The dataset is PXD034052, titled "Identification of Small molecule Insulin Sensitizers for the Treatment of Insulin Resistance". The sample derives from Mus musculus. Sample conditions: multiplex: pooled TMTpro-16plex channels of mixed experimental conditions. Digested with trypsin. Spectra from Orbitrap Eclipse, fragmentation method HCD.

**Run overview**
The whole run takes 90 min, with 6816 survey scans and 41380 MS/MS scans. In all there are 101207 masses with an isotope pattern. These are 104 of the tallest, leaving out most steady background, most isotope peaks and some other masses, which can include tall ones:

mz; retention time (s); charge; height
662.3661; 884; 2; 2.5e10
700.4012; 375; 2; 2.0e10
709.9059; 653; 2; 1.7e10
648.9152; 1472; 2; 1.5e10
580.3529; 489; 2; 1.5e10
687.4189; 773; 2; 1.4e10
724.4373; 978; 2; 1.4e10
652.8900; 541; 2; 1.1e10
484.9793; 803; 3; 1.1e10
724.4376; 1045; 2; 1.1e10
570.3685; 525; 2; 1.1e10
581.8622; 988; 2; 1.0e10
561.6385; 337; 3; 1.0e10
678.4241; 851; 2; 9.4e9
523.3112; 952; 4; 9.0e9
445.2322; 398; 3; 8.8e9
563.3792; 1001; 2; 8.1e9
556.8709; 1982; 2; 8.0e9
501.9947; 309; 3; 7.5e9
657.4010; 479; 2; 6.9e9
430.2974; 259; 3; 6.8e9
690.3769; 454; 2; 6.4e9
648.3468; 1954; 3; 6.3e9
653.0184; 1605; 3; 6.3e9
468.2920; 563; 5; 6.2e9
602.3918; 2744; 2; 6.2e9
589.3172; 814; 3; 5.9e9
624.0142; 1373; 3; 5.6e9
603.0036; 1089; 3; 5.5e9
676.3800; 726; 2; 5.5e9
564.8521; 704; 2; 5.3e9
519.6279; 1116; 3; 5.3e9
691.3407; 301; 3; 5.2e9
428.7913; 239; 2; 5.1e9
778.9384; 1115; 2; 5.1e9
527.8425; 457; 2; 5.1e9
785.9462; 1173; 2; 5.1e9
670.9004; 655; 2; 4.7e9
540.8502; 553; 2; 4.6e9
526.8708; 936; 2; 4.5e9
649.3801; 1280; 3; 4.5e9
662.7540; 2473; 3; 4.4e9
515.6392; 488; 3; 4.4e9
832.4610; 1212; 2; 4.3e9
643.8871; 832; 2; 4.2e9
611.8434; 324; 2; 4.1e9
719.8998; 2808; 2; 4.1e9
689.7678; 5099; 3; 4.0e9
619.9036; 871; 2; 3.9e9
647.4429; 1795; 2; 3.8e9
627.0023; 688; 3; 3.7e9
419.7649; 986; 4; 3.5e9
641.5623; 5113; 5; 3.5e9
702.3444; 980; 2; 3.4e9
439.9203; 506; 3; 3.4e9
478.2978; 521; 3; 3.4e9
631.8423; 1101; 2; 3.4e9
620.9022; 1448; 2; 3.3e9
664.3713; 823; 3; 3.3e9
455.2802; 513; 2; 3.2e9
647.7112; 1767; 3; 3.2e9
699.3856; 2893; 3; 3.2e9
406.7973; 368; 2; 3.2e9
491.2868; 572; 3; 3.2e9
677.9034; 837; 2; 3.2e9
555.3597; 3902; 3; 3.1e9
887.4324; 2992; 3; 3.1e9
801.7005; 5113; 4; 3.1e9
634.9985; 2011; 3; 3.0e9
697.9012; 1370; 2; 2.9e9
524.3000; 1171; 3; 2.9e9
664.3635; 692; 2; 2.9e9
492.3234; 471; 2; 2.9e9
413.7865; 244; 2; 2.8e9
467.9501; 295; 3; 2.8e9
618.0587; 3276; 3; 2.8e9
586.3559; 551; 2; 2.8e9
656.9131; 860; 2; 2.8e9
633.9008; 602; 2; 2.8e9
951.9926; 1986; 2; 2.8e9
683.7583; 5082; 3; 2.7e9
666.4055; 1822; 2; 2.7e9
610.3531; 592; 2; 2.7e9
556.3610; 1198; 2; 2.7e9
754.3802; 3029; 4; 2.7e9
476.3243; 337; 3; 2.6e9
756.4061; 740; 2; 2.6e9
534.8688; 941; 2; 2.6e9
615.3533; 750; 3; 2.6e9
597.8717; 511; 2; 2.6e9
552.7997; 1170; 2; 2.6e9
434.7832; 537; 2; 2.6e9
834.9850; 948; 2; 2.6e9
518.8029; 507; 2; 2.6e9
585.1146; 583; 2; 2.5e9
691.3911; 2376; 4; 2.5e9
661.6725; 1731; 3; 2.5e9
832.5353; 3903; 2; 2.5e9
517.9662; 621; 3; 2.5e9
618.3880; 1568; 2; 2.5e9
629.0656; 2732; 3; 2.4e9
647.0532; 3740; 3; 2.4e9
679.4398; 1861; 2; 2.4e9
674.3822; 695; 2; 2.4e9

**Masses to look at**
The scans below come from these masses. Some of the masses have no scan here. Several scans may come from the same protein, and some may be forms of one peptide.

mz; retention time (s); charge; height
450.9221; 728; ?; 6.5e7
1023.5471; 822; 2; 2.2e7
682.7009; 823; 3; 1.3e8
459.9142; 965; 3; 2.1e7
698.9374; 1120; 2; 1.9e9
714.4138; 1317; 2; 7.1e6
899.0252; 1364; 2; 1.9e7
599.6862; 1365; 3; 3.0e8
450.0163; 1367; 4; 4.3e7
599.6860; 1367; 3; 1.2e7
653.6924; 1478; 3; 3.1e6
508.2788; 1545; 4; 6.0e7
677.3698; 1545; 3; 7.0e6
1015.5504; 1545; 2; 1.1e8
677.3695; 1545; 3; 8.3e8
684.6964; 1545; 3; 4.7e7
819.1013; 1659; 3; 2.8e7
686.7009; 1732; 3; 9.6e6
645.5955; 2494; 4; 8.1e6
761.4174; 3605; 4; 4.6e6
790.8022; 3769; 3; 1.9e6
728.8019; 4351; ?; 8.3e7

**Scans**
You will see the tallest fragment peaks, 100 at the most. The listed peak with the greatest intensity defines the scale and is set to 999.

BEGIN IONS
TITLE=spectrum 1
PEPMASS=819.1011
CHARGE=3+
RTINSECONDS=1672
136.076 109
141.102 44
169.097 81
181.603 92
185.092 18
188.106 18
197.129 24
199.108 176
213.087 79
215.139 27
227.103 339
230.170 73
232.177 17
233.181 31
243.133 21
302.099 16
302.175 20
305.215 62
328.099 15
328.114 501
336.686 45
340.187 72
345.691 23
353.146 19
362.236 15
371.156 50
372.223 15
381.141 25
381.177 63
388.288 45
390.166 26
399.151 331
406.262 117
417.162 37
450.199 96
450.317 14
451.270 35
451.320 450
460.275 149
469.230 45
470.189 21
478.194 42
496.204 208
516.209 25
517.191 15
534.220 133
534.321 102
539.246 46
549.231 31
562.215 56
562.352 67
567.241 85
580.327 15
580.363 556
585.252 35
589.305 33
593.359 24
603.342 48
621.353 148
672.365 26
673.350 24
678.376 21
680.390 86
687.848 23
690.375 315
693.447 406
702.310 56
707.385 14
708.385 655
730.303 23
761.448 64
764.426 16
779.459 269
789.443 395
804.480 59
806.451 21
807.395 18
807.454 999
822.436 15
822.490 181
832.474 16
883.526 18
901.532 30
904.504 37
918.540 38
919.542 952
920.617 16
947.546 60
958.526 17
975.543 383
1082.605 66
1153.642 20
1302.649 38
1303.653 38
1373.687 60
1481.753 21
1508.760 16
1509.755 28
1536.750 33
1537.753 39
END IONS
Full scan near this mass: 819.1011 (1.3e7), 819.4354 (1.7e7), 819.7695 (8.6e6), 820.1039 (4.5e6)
Fragment assignments: 807.454 (b5), 919.542 (y5), 708.385 (b4), 580.363 (y2), 328.114 (int PDD), 451.320 (y1), 693.447 (y3), 789.443 (b5-18), 975.543 (b7), 227.103 (int PE), 399.151 (int APDD), 690.375 (b4-18), 779.459 (a5), 496.204 (int PAPDD), 822.490 (y4), 199.108 (int PE-28), 460.275 (y5^2), 621.353 (b3), 406.262 (b1), 136.076 (Y immonium), 534.321 (b2), 680.390 (a4), 567.241 (int PAPDDA), 169.097 (int PA), 213.087 (int PD), 340.187 (int PEI), 562.352 (y2-18), 1082.605 (y6), 381.177 (int PAPD), 305.215 (cleaved tag), 1373.687 (b11), 947.546 (a7), 804.480 (y4-18), 562.215 (int PDDAY), 603.342 (b3-18), 469.230 (int PEIE), 141.102 (int PA-28), 1537.753 (b12 13C), 1303.653 (b10 13C), 1302.649 (b10), 904.504 (b6), 451.270 (y5-18^2), 1536.750 (b12), 901.532 (y5-18), 1509.755 (a12 13C), 215.139 (int EI-28), 390.166 (int YPE), 197.129 (int VP), 593.359 (a3), 243.133 (int EI), 1153.642 (y7), 185.092 (int PD-28), 302.099 (int DDA), 1508.760 (a12)
Peptide call: (tmtpro)-TQSSVPAPDDAYPEIEK(tmtpro) [99%]

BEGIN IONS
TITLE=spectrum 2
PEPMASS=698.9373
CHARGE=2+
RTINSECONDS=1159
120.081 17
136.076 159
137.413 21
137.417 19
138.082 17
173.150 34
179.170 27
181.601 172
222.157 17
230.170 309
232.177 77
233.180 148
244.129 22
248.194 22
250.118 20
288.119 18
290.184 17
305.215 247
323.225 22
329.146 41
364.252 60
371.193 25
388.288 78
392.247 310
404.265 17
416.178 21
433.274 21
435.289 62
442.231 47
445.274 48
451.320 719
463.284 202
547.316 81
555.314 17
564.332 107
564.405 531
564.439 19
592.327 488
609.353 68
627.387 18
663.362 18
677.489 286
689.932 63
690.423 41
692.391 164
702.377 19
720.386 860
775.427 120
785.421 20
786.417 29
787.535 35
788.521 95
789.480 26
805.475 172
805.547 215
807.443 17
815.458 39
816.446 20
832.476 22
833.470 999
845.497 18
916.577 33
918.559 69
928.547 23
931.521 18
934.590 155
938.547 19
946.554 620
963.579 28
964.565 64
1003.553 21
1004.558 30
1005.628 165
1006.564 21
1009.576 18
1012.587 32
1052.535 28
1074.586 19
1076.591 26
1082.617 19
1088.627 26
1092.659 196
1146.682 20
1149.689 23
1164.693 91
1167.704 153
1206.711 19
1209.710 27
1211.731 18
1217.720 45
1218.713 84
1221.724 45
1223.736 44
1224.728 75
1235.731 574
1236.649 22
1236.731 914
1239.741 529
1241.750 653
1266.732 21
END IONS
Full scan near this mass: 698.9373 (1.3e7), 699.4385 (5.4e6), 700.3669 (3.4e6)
Fragment assignments: nothing assigned
Peptide call: no reliable match

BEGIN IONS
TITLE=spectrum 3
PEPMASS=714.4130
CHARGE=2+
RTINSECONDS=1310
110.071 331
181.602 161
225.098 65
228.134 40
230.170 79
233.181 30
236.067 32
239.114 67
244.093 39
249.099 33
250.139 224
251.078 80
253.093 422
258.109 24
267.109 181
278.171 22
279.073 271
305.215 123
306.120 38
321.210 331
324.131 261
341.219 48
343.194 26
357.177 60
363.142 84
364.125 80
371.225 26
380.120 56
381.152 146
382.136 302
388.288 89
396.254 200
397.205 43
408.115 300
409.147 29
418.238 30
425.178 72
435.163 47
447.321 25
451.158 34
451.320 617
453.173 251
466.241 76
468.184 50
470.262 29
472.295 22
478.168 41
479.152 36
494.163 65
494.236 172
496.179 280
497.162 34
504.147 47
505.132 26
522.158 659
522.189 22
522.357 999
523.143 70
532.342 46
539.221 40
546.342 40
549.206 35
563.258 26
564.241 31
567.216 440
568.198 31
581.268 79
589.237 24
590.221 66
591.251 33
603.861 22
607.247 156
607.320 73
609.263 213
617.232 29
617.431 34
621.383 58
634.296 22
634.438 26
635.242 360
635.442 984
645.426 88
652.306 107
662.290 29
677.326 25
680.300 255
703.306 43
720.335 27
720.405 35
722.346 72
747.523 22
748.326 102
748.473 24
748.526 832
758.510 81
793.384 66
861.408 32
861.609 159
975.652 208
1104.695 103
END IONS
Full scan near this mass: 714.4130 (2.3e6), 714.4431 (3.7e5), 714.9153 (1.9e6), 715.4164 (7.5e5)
Fragment assignments: nothing assigned
Peptide call: unknown

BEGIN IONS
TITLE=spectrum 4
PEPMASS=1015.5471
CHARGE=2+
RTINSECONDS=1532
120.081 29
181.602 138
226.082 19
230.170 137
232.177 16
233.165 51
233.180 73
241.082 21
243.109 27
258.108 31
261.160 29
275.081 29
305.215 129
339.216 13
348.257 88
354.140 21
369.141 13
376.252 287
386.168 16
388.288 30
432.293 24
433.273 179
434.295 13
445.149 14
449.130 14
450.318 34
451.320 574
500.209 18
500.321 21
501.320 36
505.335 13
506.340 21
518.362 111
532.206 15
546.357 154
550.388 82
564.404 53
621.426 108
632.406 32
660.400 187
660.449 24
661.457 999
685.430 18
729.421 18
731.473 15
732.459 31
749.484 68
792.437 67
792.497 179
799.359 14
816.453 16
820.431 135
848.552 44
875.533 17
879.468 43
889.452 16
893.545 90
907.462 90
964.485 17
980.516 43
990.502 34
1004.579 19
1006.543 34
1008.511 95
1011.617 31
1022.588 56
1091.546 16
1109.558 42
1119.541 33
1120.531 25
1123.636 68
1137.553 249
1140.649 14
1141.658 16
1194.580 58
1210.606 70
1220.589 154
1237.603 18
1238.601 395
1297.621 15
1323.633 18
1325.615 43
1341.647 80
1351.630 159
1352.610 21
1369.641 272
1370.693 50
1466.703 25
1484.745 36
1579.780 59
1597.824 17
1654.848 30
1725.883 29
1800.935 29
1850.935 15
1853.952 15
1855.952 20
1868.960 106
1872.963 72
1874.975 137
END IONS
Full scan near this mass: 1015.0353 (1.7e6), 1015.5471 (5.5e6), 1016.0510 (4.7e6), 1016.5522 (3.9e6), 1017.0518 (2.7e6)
Fragment assignments: 661.457 (y3), 451.320 (y1), 1238.601 (b9), 376.252 (b1), 1369.641 (b10), 1137.553 (b8), 660.400 (b4), 792.497 (y4), 433.273 (b2), 1351.630 (b10-18), 546.357 (b3), 1220.589 (b9-18), 820.431 (b5), 305.215 (cleaved tag), 518.362 (a3), 1008.511 (b7), 893.545 (y5), 907.462 (b6), 348.257 (a1), 1341.647 (a10), 1210.606 (a9), 1123.636 (y7), 792.437 (a5), 1579.780 (b12), 1022.588 (y6), 564.404 (y2), 1370.693 (y9), 879.468 (a6), 980.516 (a7), 1109.558 (a8), 1484.745 (y10), 990.502 (b7-18), 1006.543 (prec-18^2), 1119.541 (b8-18), 632.406 (a4), 1654.848 (y12), 275.081 (int NC(cam)), 1466.703 (b11), 1120.531 (b8-17), 1352.610 (b10-17), 1004.579 (y6-18), 1597.824 (y11), 875.533 (y5-18), 889.452 (b6-18), 434.295 (y1-17)
Peptide call: (tmtpro)-AGLNC(cam)STETMPIK(tmtpro) [99%]

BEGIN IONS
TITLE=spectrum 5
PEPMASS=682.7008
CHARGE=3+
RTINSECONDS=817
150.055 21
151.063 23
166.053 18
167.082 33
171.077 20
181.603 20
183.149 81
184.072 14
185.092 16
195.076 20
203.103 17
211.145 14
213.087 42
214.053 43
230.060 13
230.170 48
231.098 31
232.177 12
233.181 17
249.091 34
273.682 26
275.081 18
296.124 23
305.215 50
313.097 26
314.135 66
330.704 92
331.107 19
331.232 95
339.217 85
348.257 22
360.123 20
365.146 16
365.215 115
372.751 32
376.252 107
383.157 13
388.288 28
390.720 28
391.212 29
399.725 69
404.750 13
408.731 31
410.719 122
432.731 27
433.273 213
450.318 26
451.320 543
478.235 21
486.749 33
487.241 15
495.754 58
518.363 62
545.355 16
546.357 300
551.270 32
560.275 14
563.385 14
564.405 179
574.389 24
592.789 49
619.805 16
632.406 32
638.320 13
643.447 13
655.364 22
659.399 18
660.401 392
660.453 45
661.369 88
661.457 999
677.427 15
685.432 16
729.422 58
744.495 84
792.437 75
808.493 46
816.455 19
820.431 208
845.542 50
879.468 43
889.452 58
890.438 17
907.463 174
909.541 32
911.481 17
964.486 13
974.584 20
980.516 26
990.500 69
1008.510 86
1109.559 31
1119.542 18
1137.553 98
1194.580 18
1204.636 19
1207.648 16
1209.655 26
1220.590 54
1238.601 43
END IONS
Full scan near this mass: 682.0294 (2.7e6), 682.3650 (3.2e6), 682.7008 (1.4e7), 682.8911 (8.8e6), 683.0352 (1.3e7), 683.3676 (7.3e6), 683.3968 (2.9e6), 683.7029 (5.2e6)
Compared with scan 4, this peptide measures about 16.00 Da heavier. Shared peaks include scan 4's b5, b6, b7, b8, b9, y1, y2 and y3. Shifted by that mass: scan 4's y4 to 808.493, y5 to 909.541.
Fragment assignments: 661.457 (y3), 451.320 (y1), 660.401 (b4), 546.357 (b3), 433.273 (b2), 820.431 (b5), 564.405 (y2), 907.463 (b6), 376.252 (b1), 1137.553 (b8), 331.232 (y3^2), 661.369 (prec-64^3), 1008.510 (b7), 744.495 (y4-64), 183.149 (int PI-28), 792.437 (a5), 990.500 (b7-18), 518.363 (a3), 889.452 (b6-18), 1220.590 (b9-18), 845.542 (y5-64), 305.215 (cleaved tag), 808.493 (y4), 1238.601 (b9), 879.468 (a6), 213.087 (int TE-18), 249.091 (int TM(ox)), 372.751 (y4-64^2), 909.541 (y5), 632.406 (a4), 231.098 (int TE), 1109.559 (a8), 980.516 (a7), 348.257 (a1), 974.584 (y6-64), 275.081 (int NC(cam)), 1119.542 (b8-18), 203.103 (int TE-28), 890.438 (b6-17), 211.145 (int PI), 643.447 (y3-18), 404.750 (y4^2)
Peptide call: (tmtpro)-AGLNC(cam)STETM(ox)PIK(tmtpro) [99%]

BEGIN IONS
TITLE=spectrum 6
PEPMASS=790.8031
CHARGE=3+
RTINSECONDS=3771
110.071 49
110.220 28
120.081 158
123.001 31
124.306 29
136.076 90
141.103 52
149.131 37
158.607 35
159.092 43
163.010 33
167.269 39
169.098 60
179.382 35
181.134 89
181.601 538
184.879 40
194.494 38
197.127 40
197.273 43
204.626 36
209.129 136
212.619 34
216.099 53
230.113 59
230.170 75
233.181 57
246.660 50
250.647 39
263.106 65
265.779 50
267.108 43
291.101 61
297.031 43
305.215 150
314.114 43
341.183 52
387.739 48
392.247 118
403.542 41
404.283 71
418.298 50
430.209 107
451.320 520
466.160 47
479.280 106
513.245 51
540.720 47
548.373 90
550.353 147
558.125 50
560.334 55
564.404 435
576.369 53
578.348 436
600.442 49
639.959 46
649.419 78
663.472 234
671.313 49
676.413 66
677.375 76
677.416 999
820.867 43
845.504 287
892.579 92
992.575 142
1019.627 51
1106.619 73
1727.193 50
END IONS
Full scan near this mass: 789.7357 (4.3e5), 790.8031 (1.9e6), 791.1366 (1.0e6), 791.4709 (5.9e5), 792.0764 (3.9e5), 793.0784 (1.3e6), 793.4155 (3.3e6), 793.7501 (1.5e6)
Fragment assignments: 677.416 (b4), 451.320 (y1), 578.348 (b3), 564.404 (y2), 845.504 (b6), 663.472 (y3), 120.081 (F immonium), 305.215 (cleaved tag), 550.353 (a3), 992.575 (b7), 392.247 (b1), 430.209 (int PAFN), 479.280 (b2), 892.579 (y5), 649.419 (a4), 1106.619 (b8), 169.098 (int PA), 230.113 (int TQ), 560.334 (b3-18), 216.099 (int NT), 141.103 (int PA-28), 197.127 (int VP)
Peptide call: (tmtpro)-SSVVPAFNTGTITQVIK(tmtpro) [99%]

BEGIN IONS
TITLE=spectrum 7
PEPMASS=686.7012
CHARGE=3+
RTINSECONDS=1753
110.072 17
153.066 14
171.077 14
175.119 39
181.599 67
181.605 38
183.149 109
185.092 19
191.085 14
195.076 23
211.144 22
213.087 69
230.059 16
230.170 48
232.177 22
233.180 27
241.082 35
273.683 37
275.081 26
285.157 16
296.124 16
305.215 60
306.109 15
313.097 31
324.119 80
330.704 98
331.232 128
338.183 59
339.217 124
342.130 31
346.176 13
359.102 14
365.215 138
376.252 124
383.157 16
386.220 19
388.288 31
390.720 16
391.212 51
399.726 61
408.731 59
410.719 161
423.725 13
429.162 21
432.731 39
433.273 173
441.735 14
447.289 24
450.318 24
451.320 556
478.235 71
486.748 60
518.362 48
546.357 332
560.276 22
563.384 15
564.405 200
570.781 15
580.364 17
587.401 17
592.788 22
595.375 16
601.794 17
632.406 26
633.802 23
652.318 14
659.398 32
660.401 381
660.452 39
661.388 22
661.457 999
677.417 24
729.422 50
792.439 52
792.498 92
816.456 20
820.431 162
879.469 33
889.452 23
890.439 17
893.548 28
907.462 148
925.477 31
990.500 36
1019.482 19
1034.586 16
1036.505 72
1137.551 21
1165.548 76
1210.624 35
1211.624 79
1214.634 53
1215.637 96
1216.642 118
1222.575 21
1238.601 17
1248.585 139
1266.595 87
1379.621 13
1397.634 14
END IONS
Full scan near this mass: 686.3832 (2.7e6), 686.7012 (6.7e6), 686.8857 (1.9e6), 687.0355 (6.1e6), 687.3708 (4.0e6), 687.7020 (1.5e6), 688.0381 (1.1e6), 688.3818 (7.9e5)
Against scan 4, the neutral mass is about 28.00 Da heavier. The peaks in common include scan 4's b4, b5, b6, y1, y2, y3, y4 and y5. Moved by the same mass: that scan's b7 to 1036.505, b8 to 1165.548, b9 to 1266.595, b10 to 1397.634.
Fragment assignments: 661.457 (y3), 451.320 (y1), 660.401 (b4), 546.357 (b3), 564.405 (y2), 433.273 (b2), 820.431 (b5), 907.462 (b6), 1248.585 (b9-18), 331.232 (y3^2), 376.252 (b1), 183.149 (int PI-28), 792.498 (y4), 1266.595 (b9), 1165.548 (b8), 1036.505 (b7), 305.215 (cleaved tag), 792.439 (a5), 518.362 (a3), 879.469 (a6), 893.548 (y5), 632.406 (a4), 275.081 (int NC(cam)), 889.452 (b6-18), 211.144 (int PI), 1137.551 (a8), 1019.482 (b7-17), 890.439 (b6-17), 1238.601 (a9), 285.157 (int GLN), 1397.634 (b10), 1379.621 (b10-18)
Peptide call: (tmtpro)-AGLNC(cam)ST(fo)ETMPIK(tmtpro) [90%]

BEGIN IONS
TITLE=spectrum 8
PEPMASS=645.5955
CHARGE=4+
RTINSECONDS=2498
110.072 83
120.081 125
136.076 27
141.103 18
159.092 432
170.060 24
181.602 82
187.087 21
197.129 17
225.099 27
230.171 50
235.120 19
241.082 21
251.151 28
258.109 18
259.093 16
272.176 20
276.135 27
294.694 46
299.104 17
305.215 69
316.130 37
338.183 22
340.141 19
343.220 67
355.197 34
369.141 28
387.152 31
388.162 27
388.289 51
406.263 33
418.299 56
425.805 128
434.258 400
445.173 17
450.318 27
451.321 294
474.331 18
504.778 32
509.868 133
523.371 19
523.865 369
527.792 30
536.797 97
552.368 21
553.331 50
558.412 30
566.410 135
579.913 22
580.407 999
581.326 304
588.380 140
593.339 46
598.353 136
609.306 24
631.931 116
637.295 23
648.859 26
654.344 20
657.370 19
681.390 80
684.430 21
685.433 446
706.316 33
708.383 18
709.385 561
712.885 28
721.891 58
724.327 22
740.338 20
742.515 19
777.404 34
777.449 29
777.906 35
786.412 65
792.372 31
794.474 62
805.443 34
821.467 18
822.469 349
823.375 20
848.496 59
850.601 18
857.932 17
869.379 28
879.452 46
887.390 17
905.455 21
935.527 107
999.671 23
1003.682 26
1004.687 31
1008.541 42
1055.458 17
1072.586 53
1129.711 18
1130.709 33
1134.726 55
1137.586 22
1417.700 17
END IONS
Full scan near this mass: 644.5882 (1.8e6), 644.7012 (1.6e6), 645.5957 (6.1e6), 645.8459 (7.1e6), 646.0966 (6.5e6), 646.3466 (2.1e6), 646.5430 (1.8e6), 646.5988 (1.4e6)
Fragment assignments: 709.385 (b3), 685.433 (y3), 159.092 (W immonium), 434.258 (b1), 822.469 (b4), 581.326 (b2), 451.321 (y1), 588.380 (y2), 120.081 (F immonium), 935.527 (y5), 536.797 (y6^2), 110.072 (H immonium), 681.390 (a3), 305.215 (cleaved tag), 343.220 (y3^2), 786.412 (y10^2), 794.474 (a4), 848.496 (y4), 721.891 (y9^2), 1072.586 (y6), 553.331 (a2), 879.452 (y11^2), 294.694 (y2^2), 593.339 (y7^2), 1008.541 (b5), 316.130 (int WE), 777.906 (y10-17^2), 805.443 (b4-17), 777.404 (y10-18^2), 406.263 (a1), 387.152 (int EEQ), 527.792 (y6-18^2), 251.151 (int LH), 369.141 (int EEQ-18), 712.885 (y9-18^2), 388.162 (int HSY), 225.099 (int HS), 136.076 (Y immonium), 276.135 (int FQ), 648.859 (y8-17^2), 1137.586 (b6), 338.183 (int LHS), 241.082 (int EE-18), 657.370 (y8^2), 235.120 (int PH), 258.109 (int EQ), 445.173 (int WEE), 857.932 (b11-17^2), 259.093 (int EE)
Peptide call: (tmtpro)-EFQLWEEQLHSYPHK(tmtpro) [99%]

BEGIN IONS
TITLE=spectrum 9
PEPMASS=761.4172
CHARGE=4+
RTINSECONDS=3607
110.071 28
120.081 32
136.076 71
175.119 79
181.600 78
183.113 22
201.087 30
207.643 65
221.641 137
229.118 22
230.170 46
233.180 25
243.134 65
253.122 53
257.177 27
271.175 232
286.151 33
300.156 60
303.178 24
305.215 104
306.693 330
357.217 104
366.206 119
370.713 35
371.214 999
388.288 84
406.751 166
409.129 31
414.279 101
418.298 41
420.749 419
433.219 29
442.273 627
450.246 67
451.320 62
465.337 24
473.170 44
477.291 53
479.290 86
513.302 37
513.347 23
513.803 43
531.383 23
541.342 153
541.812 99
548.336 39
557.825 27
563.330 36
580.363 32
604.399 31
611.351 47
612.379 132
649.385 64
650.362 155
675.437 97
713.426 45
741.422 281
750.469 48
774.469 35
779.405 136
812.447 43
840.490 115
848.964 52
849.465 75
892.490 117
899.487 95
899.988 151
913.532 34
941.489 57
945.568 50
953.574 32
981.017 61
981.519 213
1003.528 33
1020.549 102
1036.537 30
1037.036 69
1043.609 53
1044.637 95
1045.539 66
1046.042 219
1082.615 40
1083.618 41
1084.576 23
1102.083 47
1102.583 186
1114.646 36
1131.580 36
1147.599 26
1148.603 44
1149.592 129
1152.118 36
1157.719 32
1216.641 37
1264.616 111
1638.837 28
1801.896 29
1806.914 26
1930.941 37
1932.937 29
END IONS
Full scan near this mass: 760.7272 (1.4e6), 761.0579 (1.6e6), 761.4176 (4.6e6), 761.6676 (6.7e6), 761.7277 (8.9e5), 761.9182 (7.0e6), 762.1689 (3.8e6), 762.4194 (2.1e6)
Fragment assignments: 371.214 (b4^2), 442.273 (b1), 420.749 (b5^2), 306.693 (b3^2), 741.422 (b4), 271.175 (b2^2), 650.362 (y5), 541.342 (b2), 899.988 (y12^2 13C), 221.641 (b1^2), 779.405 (y6), 612.379 (b3), 1149.592 (y9), 892.490 (y7), 840.490 (b5), 1264.616 (y10), 305.215 (cleaved tag), 1020.549 (y8), 414.279 (a1), 541.812 (b7^2), 899.487 (y12^2), 175.119 (y1), 849.465 (y11^2 13C), 136.076 (Y immonium), 1037.036 (y14-17^2), 450.246 (y3), 1045.539 (y14^2), 243.134 (int LE), 649.385 (int TK(tmtpro)D), 981.017 (y13^2), 300.156 (int VAE), 477.291 (b6^2), 848.964 (y11^2), 1102.083 (y15^2), 713.426 (a4), 812.447 (int YTK(tmtpro)D), 1083.618 (b7 13C), 1082.615 (b7), 548.336 (int K(tmtpro)D), 1131.580 (y9-18), 563.330 (y4), 1003.528 (y8-17), 286.151 (y2-17), 953.574 (b6), 120.081 (F immonium), 201.087 (int AE), 1036.537 (y14-18^2), 433.219 (y3-17), 110.071 (H immonium), 303.178 (y2), 513.347 (a2), 229.118 (int EV)
Peptide call: (tmtpro)-HVAEVLEYTK(tmtpro)DEQLESLFQR [99%]

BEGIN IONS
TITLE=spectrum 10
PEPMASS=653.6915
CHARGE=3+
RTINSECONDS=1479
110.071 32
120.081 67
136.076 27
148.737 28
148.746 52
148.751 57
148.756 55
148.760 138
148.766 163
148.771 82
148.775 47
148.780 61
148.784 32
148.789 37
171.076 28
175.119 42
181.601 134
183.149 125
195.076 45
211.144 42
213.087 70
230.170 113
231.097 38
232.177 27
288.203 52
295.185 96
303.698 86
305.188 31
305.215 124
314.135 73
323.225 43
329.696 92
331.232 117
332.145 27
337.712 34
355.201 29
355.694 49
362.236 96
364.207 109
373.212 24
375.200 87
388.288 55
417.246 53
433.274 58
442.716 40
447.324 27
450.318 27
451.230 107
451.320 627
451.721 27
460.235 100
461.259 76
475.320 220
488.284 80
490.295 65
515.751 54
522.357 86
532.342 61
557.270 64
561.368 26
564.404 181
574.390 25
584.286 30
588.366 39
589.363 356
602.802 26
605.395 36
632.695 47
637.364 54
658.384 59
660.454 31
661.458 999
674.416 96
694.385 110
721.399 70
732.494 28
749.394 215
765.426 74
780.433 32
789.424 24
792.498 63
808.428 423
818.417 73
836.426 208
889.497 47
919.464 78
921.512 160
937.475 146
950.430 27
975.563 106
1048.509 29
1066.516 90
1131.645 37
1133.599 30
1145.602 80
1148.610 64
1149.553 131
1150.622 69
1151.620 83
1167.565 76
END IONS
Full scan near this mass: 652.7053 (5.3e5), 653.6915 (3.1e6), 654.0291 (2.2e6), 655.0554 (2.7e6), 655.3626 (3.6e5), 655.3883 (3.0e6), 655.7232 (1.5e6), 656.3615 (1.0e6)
Against scan 4, this peptide measures about 71.03 Da lighter. Shared peaks include scan 4's y1, y2, y3 and y4. Shifted by that mass: that scan's b3 to 475.320 (b2 here), b4 to 589.363 (b3 here), b5 to 749.394 (b4 here), b6 to 836.426 (b5 here), b7 to 937.475 (b6 here).
Fragment assignments: 661.458 (y3), 451.320 (y1), 808.428 (a5), 589.363 (b3), 475.320 (b2), 749.394 (b4), 836.426 (b5), 564.404 (y2), 937.475 (b6), 1149.553 (b8-18), 183.149 (int PI-28), 305.215 (cleaved tag), 331.232 (y3^2), 362.236 (b1), 1066.516 (b7), 919.464 (b6-18), 1167.565 (b8), 818.417 (b5-18), 314.135 (int TET-18), 721.399 (a4), 213.087 (int TE-18), 792.498 (y4), 211.144 (int PI), 231.097 (int TE), 1048.509 (b7-18), 332.145 (int TET), 447.324 (a2), 561.368 (a3)
Peptide call: (tmtpro)-GLNC(cam)STETMPIK(tmtpro) [99%]

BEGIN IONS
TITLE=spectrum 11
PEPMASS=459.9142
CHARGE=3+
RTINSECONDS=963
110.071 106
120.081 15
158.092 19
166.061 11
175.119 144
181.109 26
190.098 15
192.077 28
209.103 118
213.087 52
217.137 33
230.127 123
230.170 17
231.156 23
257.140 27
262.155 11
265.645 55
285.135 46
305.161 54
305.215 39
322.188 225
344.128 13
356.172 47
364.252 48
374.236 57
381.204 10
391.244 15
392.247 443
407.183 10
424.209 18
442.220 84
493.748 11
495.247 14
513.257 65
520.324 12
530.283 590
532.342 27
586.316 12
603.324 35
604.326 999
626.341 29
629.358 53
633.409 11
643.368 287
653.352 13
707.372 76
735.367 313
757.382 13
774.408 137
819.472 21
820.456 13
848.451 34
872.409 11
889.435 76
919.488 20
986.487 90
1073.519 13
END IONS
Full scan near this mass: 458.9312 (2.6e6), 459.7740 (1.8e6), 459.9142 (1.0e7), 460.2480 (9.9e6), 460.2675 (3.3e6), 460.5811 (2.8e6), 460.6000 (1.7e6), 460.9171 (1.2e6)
Fragment assignments: 604.326 (b3), 530.283 (y4), 392.247 (b1), 735.367 (b4), 643.368 (y5), 322.188 (y2), 175.119 (y1), 774.408 (y6), 230.127 (y3^2), 209.103 (int AH), 110.071 (H immonium), 986.487 (y8), 442.220 (y3-17), 707.372 (a4), 889.435 (y7), 513.257 (y4-17), 265.645 (y4^2), 305.161 (y2-17), 213.087 (int PD), 364.252 (a1), 356.172 (int AHF), 285.135 (int HF), 305.215 (cleaved tag), 848.451 (b5), 626.341 (y5-17), 257.140 (int HF-28), 181.109 (int AH-28), 919.488 (b6), 158.092 (y1-17), 120.081 (F immonium), 820.456 (a5), 757.382 (y6-17), 344.128 (int PDM), 586.316 (b3-18), 872.409 (y7-17), 493.748 (y8^2)
Peptide call: (tmtpro)-SPDMLAHFR [99%]

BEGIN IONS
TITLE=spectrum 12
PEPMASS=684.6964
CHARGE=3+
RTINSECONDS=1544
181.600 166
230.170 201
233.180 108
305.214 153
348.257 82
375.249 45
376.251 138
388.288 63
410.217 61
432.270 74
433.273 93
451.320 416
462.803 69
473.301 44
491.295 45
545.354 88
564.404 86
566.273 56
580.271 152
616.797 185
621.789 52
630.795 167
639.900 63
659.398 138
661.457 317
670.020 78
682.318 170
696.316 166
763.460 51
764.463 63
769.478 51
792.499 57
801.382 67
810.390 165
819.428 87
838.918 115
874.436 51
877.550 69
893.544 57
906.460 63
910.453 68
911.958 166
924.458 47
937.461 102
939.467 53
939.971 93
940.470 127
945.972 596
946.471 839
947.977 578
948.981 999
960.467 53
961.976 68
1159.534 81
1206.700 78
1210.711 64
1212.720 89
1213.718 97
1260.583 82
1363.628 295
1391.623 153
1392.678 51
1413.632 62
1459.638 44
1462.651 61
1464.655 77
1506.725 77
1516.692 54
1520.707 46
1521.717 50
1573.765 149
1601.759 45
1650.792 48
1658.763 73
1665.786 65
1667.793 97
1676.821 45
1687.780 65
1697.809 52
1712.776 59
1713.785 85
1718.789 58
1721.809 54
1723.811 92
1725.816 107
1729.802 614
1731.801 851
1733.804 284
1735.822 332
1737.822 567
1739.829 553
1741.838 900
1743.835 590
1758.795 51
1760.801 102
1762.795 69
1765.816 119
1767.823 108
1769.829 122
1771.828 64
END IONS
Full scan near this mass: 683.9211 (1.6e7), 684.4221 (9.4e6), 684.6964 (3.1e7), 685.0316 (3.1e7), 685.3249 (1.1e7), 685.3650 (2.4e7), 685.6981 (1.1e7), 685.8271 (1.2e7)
Fragment assignments: 451.320 (y1), 661.457 (y3), 1363.628 (a10), 1391.623 (b10), 305.214 (cleaved tag), 1573.765 (a12), 376.251 (b1), 838.918 (y12^2), 433.273 (b2), 564.404 (y2), 348.257 (a1), 1260.583 (b9), 1159.534 (b8), 1506.725 (y10), 893.544 (y5), 792.499 (y4), 1392.678 (y9), 1601.759 (b12), 1676.821 (y12)
Peptide call: (tmtpro)-AGLNC(cam)STETMPIK(tmtpro) with a sodium ion in place of a proton (+21.982 Da); the site is not settled [40%]

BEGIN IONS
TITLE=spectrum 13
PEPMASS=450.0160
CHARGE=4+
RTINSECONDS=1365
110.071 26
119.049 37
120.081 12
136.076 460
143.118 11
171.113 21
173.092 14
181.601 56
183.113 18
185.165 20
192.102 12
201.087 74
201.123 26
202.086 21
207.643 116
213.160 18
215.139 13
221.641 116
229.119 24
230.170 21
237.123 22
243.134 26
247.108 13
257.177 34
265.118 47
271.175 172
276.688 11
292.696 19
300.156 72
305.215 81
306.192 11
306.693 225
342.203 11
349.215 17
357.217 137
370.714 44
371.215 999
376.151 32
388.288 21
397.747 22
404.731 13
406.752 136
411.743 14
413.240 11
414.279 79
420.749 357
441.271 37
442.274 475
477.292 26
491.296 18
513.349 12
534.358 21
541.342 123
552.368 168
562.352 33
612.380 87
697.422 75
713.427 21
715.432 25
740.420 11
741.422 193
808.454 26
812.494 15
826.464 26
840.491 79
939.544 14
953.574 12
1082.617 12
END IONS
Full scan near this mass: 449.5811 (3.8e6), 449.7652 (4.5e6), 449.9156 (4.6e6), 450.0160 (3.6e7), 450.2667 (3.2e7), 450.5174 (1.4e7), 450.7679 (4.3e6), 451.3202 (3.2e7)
Relative to scan 9, the neutral mass is about 1245.60 Da lighter. Recurring here: scan 9's b3^2, b4, b4^2, b5, b5^2, b6, b6^2 and b7. Shifted by that mass, divided by the ion's charge: scan 9's y12^2 to 276.688 (y2^2 here).
Fragment assignments: 371.215 (b4^2), 442.274 (b1), 136.076 (Y immonium), 420.749 (b5^2), 306.693 (b3^2), 741.422 (b4), 271.175 (b2^2), 552.368 (y2), 541.342 (b2), 221.641 (b1^2), 612.380 (b3), 305.215 (cleaved tag), 840.491 (b5), 414.279 (a1), 697.422 (y3-18), 201.087 (int AE), 300.156 (int VAE), 265.118 (int YT), 110.071 (H immonium), 826.464 (y4-18), 243.134 (int LE), 201.123 (int EV-28), 477.292 (b6^2), 715.432 (y3), 229.119 (int EV), 237.123 (int YT-28), 713.427 (a4), 534.358 (y2-18), 171.113 (int VA), 185.165 (int VL-28), 213.160 (int VL), 349.215 (y3-18^2), 812.494 (a5), 173.092 (int AE-28), 939.544 (y5-18), 411.743 (b5-18^2), 247.108 (int YT-18), 215.139 (int LE-28), 1082.617 (b7), 513.349 (a2), 953.574 (b6), 143.118 (int VA-28), 342.203 (int EVL), 276.688 (y2^2), 413.240 (int AEVL)
Peptide call: (tmtpro)-HVAEVLEYTK(tmtpro) [99%]

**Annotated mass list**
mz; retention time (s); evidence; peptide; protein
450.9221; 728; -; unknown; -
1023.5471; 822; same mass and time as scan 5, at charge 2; (tmtpro)-AGLNC(cam)STETM(ox)PIK(tmtpro); Eif2s1
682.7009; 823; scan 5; (tmtpro)-AGLNC(cam)STETM(ox)PIK(tmtpro); Eif2s1
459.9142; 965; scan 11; (tmtpro)-SPDMLAHFR; Ap1g1
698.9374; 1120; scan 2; unknown; -
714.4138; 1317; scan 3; unknown; -
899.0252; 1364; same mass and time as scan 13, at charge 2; (tmtpro)-HVAEVLEYTK(tmtpro); Eif2s1
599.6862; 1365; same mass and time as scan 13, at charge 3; (tmtpro)-HVAEVLEYTK(tmtpro); Eif2s1
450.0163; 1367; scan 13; (tmtpro)-HVAEVLEYTK(tmtpro); Eif2s1
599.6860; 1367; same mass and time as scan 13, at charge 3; (tmtpro)-HVAEVLEYTK(tmtpro); Eif2s1
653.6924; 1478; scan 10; (tmtpro)-GLNC(cam)STETMPIK(tmtpro); Eif2s1
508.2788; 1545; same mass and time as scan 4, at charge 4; (tmtpro)-AGLNC(cam)STETMPIK(tmtpro); Eif2s1
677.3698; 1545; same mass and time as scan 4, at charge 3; (tmtpro)-AGLNC(cam)STETMPIK(tmtpro); Eif2s1
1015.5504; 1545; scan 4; (tmtpro)-AGLNC(cam)STETMPIK(tmtpro); Eif2s1
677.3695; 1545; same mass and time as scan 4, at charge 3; (tmtpro)-AGLNC(cam)STETMPIK(tmtpro); Eif2s1
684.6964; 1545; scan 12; (tmtpro)-AGLNC(cam)STETMPIK(tmtpro) and a sodium ion in place of a proton (+21.982 Da), position not fixed by the fragments (only a guess); Eif2s1, if the peptide is right
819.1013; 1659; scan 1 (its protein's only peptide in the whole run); (tmtpro)-TQSSVPAPDDAYPEIEK(tmtpro); Pttg1 (rests on one peptide)
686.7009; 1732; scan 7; (tmtpro)-AGLNC(cam)ST(fo)ETMPIK(tmtpro); Eif2s1
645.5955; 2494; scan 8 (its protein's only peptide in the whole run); (tmtpro)-EFQLWEEQLHSYPHK(tmtpro); Ylpm1 (rests on one peptide)
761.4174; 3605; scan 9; (tmtpro)-HVAEVLEYTK(tmtpro)DEQLESLFQR; Eif2s1
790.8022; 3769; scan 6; (tmtpro)-SSVVPAFNTGTITQVIK(tmtpro); Ap1g1
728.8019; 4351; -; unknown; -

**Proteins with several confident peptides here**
- Scans 4, 5, 7, 9, 10 and 13: 4 peptides of Eukaryotic translation initiation factor 2 subunit 1 (Eif2s1, Q6ZWX6). These scans cover residues 114-133 and 214-226 of its 315 residues. Scan 12 may belong here too.
- Scans 6 and 11: 2 peptides of AP-1 complex subunit gamma-1 (Ap1g1, P22892). These scans cover residues 205-213 and 767-783 of its 822 residues.